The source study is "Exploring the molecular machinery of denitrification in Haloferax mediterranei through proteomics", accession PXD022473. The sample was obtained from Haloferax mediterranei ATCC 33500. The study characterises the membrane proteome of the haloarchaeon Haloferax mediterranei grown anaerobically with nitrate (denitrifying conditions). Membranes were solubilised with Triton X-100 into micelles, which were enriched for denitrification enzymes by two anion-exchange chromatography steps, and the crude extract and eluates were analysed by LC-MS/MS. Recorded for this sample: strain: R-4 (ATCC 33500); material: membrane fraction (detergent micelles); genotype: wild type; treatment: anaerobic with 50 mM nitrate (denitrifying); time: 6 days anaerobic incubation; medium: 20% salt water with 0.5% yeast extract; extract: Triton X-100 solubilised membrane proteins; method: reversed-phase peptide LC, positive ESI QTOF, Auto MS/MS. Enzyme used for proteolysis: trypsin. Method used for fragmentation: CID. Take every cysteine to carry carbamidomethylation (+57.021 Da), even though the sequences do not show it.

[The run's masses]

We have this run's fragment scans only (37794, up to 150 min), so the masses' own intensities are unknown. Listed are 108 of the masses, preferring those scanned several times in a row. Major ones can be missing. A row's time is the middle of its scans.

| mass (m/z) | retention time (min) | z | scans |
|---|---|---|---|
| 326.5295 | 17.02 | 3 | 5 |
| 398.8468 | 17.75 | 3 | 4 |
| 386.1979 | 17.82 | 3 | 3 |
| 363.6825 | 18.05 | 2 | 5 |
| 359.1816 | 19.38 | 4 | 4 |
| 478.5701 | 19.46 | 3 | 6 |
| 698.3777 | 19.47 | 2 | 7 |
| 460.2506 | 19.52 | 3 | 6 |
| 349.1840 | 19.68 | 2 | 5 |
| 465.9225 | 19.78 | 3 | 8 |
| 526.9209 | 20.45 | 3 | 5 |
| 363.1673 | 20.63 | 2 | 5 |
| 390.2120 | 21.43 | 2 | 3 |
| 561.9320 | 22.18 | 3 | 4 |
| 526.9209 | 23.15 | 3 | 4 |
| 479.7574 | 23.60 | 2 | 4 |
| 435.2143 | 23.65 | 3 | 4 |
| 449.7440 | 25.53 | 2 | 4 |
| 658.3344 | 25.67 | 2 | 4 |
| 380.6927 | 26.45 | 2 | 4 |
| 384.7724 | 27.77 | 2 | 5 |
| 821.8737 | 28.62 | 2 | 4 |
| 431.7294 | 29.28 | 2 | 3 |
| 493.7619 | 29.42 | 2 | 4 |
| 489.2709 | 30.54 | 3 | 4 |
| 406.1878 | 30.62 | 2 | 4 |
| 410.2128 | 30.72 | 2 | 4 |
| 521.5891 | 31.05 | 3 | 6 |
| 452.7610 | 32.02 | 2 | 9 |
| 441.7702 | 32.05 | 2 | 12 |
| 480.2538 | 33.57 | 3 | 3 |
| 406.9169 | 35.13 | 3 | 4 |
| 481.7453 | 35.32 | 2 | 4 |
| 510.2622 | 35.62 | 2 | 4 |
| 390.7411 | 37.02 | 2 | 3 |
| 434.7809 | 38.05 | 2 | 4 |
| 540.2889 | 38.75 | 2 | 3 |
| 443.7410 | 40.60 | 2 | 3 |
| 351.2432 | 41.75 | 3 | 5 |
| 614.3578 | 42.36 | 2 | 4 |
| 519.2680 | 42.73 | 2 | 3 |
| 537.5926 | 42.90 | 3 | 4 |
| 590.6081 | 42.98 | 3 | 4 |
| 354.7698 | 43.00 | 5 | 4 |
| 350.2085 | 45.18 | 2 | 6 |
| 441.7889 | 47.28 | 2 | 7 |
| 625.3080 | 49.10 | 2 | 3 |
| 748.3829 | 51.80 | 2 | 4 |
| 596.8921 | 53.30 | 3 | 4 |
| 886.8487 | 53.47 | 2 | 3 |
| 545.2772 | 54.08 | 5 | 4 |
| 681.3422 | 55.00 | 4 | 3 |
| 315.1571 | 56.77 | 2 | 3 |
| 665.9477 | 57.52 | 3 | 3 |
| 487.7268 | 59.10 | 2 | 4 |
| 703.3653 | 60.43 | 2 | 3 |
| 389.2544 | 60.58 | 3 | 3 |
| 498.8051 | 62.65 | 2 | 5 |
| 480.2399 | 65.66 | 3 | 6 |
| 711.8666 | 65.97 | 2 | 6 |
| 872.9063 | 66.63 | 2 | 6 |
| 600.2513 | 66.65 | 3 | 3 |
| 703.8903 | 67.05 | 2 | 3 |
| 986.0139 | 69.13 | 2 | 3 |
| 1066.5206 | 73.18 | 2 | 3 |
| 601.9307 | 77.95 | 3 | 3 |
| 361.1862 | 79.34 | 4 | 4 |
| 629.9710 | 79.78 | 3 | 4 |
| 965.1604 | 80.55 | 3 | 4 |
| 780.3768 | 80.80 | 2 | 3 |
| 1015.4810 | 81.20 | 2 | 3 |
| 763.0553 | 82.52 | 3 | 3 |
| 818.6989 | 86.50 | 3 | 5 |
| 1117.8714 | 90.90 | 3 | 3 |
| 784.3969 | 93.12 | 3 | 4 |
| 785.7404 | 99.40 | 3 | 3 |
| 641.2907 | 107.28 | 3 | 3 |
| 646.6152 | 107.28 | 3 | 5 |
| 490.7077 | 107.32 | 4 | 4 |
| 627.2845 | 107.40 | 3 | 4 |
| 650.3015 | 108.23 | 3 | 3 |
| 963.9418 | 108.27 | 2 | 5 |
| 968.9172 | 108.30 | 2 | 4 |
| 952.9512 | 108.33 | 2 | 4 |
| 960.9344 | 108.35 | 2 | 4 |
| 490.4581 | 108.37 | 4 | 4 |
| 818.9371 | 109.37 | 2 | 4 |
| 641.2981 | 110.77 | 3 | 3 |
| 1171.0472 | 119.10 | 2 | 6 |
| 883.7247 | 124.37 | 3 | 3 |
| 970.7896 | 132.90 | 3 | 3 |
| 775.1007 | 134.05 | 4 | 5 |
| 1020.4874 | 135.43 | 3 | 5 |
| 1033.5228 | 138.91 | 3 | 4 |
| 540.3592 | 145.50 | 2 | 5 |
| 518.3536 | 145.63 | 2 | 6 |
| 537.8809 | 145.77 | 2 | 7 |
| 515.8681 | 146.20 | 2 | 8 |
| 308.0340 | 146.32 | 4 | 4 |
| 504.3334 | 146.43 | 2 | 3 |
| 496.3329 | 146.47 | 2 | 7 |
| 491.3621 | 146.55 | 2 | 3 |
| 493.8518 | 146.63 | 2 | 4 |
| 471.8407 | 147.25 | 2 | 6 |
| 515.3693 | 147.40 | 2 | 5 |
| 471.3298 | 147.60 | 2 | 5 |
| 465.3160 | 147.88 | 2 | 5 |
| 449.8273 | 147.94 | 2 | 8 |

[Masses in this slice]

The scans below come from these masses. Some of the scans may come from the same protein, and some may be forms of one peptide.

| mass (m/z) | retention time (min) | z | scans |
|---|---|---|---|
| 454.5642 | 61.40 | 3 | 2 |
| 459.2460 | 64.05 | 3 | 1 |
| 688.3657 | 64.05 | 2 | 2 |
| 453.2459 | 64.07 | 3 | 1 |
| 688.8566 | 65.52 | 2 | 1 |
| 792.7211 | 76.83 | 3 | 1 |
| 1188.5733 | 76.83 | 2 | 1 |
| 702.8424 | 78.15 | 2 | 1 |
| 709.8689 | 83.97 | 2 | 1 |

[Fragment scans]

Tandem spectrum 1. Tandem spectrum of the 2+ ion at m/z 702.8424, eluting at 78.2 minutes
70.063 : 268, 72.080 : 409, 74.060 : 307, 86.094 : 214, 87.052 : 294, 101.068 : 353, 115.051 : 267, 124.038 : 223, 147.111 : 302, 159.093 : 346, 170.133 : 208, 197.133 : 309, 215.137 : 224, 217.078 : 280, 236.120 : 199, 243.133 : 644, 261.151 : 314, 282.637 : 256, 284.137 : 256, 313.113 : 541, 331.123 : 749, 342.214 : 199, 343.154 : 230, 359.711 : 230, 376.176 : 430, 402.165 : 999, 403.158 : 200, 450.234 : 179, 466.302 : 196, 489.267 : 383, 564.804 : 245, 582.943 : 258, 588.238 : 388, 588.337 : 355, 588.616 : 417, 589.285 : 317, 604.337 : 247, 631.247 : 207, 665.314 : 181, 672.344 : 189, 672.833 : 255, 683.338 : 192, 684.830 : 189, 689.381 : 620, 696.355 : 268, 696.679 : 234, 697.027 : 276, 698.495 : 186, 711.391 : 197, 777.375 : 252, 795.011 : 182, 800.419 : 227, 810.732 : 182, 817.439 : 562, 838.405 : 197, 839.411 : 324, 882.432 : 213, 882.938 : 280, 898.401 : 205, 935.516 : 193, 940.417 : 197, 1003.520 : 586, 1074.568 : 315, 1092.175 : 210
Best candidate: [Carbamyl]-ATDAWQTVLDNK [very likely, 90%]
Source protein: ABC transporter substrate-binding protein (dppA, I3R0P6)
Peak identities: {"y1": 147.111, "y2": 261.151, "y3": 376.176, "y4": 489.267, "y5": 588.337, "y6": 689.381, "y7": 817.439, "y8": 1003.520, "y9": 1074.568, "b1": 115.051, "b3": 331.123, "b4": 402.165, "b5": 588.238, "y6-NH3": 672.344, "y7-NH3": 800.419, "b3-H2O": 313.113, "b8-H2O": 898.401, "imm. V": 72.080, "imm. T": 74.060, "imm. L/I": 86.094, "imm. W": 159.093}

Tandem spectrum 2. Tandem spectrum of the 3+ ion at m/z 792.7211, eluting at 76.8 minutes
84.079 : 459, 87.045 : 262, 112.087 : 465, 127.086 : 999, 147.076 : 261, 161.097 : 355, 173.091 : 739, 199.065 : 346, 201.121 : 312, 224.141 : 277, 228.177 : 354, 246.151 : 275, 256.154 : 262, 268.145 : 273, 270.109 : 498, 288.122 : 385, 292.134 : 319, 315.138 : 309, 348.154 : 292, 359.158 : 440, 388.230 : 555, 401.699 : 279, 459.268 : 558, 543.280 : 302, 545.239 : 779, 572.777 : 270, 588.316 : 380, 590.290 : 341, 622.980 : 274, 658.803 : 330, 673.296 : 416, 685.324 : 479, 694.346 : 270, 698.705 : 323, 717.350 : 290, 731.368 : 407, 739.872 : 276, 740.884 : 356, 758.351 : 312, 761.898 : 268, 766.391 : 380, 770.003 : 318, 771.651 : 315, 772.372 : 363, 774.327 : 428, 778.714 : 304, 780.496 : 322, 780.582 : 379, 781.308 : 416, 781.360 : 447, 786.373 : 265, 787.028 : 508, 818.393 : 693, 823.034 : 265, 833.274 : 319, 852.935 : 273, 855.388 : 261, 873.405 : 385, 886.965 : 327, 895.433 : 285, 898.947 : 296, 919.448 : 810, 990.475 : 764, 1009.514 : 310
Best candidate: ATDAWQTVLDNK[Carbamyl]ATTEEAAAAR [very likely, 90%]
Source protein: ABC transporter substrate-binding protein (dppA, I3R0P6)
Peak identities: {"y2": 246.151, "y4": 388.230, "y5": 459.268, "y6": 588.316, "y7": 717.350, "y8": 818.393, "y9": 919.448, "y10": 990.475, "y18²⁺": 1009.514, "b2": 173.091, "b3": 288.122, "b4": 359.158, "b5": 545.239, "b6": 673.296, "b7": 774.327, "b8": 873.405, "y11-NH3²⁺": 572.777, "b3-H2O": 270.109, "b8-H2O": 855.388, "b12-NH3²⁺": 685.324, "imm. R-NH3": 112.087}

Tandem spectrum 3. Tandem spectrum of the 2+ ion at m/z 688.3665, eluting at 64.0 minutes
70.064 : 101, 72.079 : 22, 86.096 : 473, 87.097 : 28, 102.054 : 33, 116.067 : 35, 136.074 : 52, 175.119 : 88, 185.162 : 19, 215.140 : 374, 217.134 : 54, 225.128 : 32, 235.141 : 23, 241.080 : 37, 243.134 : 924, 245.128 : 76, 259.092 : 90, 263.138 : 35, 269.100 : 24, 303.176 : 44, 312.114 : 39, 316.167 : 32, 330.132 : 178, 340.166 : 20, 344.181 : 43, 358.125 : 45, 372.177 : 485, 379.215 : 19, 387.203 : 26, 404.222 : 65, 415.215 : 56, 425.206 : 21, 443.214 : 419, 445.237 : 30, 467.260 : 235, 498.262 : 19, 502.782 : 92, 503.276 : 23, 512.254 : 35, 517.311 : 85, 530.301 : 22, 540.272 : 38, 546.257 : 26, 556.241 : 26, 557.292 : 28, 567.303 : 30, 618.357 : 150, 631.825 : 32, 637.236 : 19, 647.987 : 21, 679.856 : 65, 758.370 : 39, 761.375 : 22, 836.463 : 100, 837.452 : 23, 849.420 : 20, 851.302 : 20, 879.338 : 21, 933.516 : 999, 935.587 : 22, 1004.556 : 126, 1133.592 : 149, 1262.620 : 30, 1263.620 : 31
Best candidate: IEEAPFATLTQR [near certain, 99%]
Source protein: ABC transporter substrate-binding protein (dppA, I3R0P6)
Peak identities: {"y1": 175.119, "y2": 303.176, "y3": 404.222, "y4": 517.311, "y5": 618.357, "y7": 836.463, "y8": 933.516, "y8²⁺": 467.260, "y9": 1004.556, "y9²⁺": 502.782, "y10": 1133.592, "y10²⁺": 567.303, "y11": 1262.620, "y11²⁺": 631.825, "b2": 243.134, "b3": 372.177, "b4": 443.214, "b5": 540.272, "b7": 758.370, "y3-NH3": 387.203, "b4-H2O": 425.206, "a2": 215.140, "a3": 344.181, "precursor-NH3²⁺": 679.856, "internal PF-CO": 217.134, "internal EE-H2O": 241.080, "internal PF": 245.128, "internal EE": 259.092, "internal APF": 316.167, "internal EEA": 330.132, "internal PFATL": 530.301, "imm. P": 70.064, "imm. L/I": 86.096, "imm. E": 102.054, "y11 isotope": 1263.620}

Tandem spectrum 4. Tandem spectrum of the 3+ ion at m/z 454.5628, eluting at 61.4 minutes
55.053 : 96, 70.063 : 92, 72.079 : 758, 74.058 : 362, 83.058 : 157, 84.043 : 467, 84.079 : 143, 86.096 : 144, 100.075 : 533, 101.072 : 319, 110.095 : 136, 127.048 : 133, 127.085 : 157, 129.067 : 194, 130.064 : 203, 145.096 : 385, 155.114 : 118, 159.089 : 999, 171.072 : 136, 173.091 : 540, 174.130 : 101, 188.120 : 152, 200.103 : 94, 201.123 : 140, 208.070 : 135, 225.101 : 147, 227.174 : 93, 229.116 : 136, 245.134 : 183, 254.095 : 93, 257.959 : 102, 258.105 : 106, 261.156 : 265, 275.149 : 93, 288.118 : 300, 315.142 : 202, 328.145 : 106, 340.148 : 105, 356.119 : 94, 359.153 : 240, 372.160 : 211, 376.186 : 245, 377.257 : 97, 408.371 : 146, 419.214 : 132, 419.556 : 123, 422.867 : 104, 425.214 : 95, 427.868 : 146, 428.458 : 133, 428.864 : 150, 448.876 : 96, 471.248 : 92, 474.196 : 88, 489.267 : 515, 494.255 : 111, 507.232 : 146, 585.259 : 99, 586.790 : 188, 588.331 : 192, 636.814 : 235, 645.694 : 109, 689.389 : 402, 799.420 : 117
Relative to scan 1, this peptide measures about 43.00 Da lighter. Shared peaks include scan 1's y2, y3, y4, y5 and y6. Moved by the same mass: scan 1's b3 to 288.118, b4 to 359.153.
Best candidate: ATDAWQTVLDNK [near certain, 99%]
Source protein: ABC transporter substrate-binding protein (dppA, I3R0P6)
Peak identities: {"y2": 261.156, "y3": 376.186, "y4": 489.267, "y4²⁺": 245.134, "y5": 588.331, "y6": 689.389, "b2": 173.091, "b3": 288.118, "b4": 359.153, "y4-H2O": 471.248, "y7-H2O": 799.420, "y10-NH3²⁺": 586.790, "y11-H2O²⁺": 636.814, "a2": 145.096, "internal TV": 201.123, "internal LD": 229.116, "internal WQ": 315.142, "internal TDAW": 474.196, "imm. V": 72.079, "imm. Q-NH3": 84.043, "imm. K-NH3": 84.079, "imm. L/I": 86.096, "imm. Q": 101.072, "imm. W": 159.089}

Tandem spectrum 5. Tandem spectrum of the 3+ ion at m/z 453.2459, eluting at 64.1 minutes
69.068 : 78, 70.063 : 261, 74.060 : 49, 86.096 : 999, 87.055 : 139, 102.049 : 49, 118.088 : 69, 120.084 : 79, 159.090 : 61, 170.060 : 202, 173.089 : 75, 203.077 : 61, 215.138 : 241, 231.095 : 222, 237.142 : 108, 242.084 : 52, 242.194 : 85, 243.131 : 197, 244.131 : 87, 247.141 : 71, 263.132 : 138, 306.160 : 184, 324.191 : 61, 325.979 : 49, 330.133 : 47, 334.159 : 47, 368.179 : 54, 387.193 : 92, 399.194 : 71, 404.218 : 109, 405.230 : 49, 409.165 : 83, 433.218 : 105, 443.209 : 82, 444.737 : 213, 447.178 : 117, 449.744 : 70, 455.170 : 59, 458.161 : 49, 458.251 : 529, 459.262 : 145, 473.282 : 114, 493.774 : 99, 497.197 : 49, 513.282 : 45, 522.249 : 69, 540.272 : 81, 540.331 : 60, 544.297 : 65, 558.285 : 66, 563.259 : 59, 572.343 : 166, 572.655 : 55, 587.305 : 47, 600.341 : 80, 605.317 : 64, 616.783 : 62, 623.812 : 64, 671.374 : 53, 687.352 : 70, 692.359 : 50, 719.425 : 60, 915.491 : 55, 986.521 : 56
Against scan 3, this peptide measures about 18.00 Da lighter. Shared peaks include scan 3's b2, b4 and y3. Shifted by that mass, divided by the ion's charge: scan 3's y5 to 600.341, y8²⁺ to 458.251, y9²⁺ to 493.774.
Best candidate: IEEAPFAT[Dehydrated]LTQR [very likely, 85%]
Source protein: ABC transporter substrate-binding protein (dppA, I3R0P6)
Peak identities: {"y3": 404.218, "y5": 600.341, "y6": 671.374, "y8": 915.491, "y8²⁺": 458.251, "y9": 986.521, "y9²⁺": 493.774, "y10²⁺": 558.285, "b2": 243.131, "b4": 443.209, "y3-NH3": 387.193, "y8-NH3²⁺": 449.744, "b5-H2O": 522.249, "a2": 215.138, "imm. P": 70.063, "imm. T": 74.060, "imm. L/I": 86.096}

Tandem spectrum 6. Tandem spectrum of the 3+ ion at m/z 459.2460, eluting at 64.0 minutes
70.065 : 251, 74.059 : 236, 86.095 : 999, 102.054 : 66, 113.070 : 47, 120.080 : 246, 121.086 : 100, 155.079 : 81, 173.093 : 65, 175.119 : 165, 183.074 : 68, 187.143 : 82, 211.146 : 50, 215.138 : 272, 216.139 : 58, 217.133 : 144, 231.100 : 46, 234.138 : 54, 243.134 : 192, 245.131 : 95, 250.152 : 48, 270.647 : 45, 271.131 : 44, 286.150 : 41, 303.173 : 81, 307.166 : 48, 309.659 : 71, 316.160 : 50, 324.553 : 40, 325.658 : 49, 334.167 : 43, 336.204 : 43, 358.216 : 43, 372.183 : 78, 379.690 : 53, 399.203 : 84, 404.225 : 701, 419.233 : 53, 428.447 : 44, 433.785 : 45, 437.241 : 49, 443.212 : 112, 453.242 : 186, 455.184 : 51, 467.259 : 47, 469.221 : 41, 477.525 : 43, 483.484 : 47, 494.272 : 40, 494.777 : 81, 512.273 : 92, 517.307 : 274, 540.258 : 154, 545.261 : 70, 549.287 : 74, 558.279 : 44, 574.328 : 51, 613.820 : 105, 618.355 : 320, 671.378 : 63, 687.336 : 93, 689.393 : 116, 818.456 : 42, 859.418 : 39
Same neutral mass as scan 3, in a different charge state and at about the same time. Recurring here: scan 3's b3, b4, y1, y2, y3, y4, y5 and y8²⁺.
Best candidate: IEEAPFATLTQR [near certain, 99%]
Source protein: ABC transporter substrate-binding protein (dppA, I3R0P6)
Peak identities: {"y1": 175.119, "y2": 303.173, "y3": 404.225, "y4": 517.307, "y5": 618.355, "y6": 689.393, "y8²⁺": 467.259, "b2": 243.134, "b3": 372.183, "b4": 443.212, "b5": 540.258, "b6": 687.336, "b8": 859.418, "y2-NH3": 286.150, "y4-H2O²⁺": 250.152, "y6-H2O": 671.378, "y7-H2O": 818.456, "y9-NH3²⁺": 494.272, "a2": 215.138, "a5": 512.273, "precursor-H2O³⁺": 453.242, "internal AT": 173.093, "imm. P": 70.065, "imm. T": 74.059, "imm. L/I": 86.095, "imm. E": 102.054, "imm. F": 120.080}

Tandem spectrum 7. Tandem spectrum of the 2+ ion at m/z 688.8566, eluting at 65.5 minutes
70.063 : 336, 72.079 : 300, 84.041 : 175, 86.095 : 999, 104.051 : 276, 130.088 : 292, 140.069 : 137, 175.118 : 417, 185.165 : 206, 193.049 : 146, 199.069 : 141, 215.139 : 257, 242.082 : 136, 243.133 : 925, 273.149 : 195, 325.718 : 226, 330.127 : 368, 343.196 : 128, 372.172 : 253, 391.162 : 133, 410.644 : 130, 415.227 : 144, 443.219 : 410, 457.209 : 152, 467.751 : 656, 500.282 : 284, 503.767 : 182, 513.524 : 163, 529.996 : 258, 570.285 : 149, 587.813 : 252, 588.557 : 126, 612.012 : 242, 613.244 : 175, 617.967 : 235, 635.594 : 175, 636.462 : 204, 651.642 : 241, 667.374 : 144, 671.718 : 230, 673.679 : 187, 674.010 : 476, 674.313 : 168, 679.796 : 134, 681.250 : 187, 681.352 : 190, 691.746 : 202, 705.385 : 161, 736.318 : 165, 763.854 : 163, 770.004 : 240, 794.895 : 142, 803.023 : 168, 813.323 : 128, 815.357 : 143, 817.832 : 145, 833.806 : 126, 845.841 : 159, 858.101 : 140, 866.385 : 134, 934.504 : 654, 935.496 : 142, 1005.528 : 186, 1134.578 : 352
Best candidate: IEEAPFATLTQ[Deamidated]R [long shot, 35%]
Source protein: ABC transporter substrate-binding protein (dppA, I3R0P6), if the peptide is right
Peak identities: {"y1": 175.118, "y8": 934.504, "y8²⁺": 467.751, "y9": 1005.528, "y10": 1134.578, "b2": 243.133, "b3": 372.172, "b4": 443.219, "y4-H2O": 500.282, "a2": 215.139, "internal EEA": 330.127, "imm. P": 70.063, "imm. L/I": 86.095}

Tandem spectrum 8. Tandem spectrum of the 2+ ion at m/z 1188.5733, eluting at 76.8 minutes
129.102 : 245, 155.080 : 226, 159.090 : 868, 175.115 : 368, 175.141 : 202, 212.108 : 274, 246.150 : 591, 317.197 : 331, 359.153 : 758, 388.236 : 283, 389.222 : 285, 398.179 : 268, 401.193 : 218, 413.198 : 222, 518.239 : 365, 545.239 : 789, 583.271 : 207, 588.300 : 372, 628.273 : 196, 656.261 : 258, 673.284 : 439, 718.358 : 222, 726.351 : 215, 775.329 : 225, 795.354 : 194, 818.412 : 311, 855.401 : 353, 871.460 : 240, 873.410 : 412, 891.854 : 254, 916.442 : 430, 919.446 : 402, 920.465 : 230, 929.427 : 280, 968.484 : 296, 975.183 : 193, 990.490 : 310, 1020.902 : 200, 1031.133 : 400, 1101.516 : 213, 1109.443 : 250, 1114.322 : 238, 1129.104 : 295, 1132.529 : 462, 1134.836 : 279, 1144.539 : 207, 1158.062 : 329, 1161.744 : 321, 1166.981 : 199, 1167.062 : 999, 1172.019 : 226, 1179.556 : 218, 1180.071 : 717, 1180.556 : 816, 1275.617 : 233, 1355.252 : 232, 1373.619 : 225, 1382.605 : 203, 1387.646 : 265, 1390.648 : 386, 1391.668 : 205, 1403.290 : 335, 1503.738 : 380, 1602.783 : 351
Same neutral mass as scan 2, in a different charge state and at about the same time. Recurring here: scan 2's b4, b5, b6, b8, y4, y9 and y10.
Best candidate: ATDAWQTVLDNK[Carbamyl]ATTEEAAAAR [very likely, 90%]
Source protein: ABC transporter substrate-binding protein (dppA, I3R0P6)
Peak identities: {"y3": 317.197, "y4": 388.236, "y6": 588.300, "y8": 818.412, "y9": 919.446, "y10": 990.490, "y12": 1275.617, "y13": 1390.648, "y14": 1503.738, "y15": 1602.783, "b4": 359.153, "b5": 545.239, "b6": 673.284, "b8": 873.410, "b10": 1101.516, "y11-NH3": 1144.539, "y13-NH3": 1373.619, "b2-H2O": 155.080, "b6-NH3": 656.261, "b8-H2O": 855.401, "b9-H2O": 968.484, "precursor-H2O²⁺": 1179.556, "precursor-NH3²⁺": 1180.071, "imm. W": 159.090}

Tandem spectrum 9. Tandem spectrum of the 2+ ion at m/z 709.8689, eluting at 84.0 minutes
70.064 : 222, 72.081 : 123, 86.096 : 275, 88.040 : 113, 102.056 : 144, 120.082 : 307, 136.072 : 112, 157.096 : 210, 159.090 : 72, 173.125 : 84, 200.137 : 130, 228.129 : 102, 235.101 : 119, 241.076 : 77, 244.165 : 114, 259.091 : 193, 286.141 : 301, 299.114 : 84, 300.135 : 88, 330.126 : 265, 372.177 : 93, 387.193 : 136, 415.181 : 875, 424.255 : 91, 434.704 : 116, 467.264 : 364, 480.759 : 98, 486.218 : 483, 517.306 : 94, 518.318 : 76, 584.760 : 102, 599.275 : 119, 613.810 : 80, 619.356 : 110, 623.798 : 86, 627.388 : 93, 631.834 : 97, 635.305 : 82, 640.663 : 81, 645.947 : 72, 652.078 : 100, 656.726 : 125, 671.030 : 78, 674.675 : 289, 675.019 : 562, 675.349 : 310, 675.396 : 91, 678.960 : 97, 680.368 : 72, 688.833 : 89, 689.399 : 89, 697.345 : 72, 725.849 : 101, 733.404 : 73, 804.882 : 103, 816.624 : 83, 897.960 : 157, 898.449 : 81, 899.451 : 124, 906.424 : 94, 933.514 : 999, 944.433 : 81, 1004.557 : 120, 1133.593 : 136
Against scan 3, this peptide measures about 43.00 Da heavier. Recurring here: scan 3's y4, y8, y8²⁺, y9, y10 and y11²⁺. Shifted by that mass: scan 3's b2 to 286.141, b3 to 415.181, b4 to 486.218.
Best candidate: [Carbamyl]-IEEAPFATLTQR [very likely, 90%]
Source protein: ABC transporter substrate-binding protein (dppA, I3R0P6)
Peak identities: {"y4": 517.306, "y6": 689.399, "y8": 933.514, "y8²⁺": 467.264, "y9": 1004.557, "y10": 1133.593, "y11²⁺": 631.834, "b1": 157.096, "b2": 286.141, "b3": 415.181, "b4": 486.218, "a3": 387.193, "internal EE": 259.091, "imm. P": 70.064, "imm. L/I": 86.096, "imm. E": 102.056, "imm. F": 120.082}

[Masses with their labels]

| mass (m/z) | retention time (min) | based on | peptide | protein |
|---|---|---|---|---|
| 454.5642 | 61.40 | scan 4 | ATDAWQTVLDNK | dppA |
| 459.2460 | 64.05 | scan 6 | IEEAPFATLTQR | dppA |
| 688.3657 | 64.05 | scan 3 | IEEAPFATLTQR | dppA |
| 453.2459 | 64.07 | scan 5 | IEEAPFAT[Dehydrated]LTQR | dppA |
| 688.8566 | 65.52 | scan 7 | IEEAPFATLTQ[Deamidated]R (only a guess) | dppA, if the peptide is right |
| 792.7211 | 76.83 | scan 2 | ATDAWQTVLDNK[Carbamyl]ATTEEAAAAR | dppA |
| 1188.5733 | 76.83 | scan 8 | ATDAWQTVLDNK[Carbamyl]ATTEEAAAAR | dppA |
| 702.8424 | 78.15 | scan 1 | [Carbamyl]-ATDAWQTVLDNK | dppA |
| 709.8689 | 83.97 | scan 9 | [Carbamyl]-IEEAPFATLTQR | dppA |

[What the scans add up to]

- Scans 1, 2, 3, 4, 5, 6, 8 and 9: 3 peptides of ABC transporter substrate-binding protein (dppA, I3R0P6). These scans cover residues 469-480 and 537-558 of its 615 residues. Scan 7 may belong here too.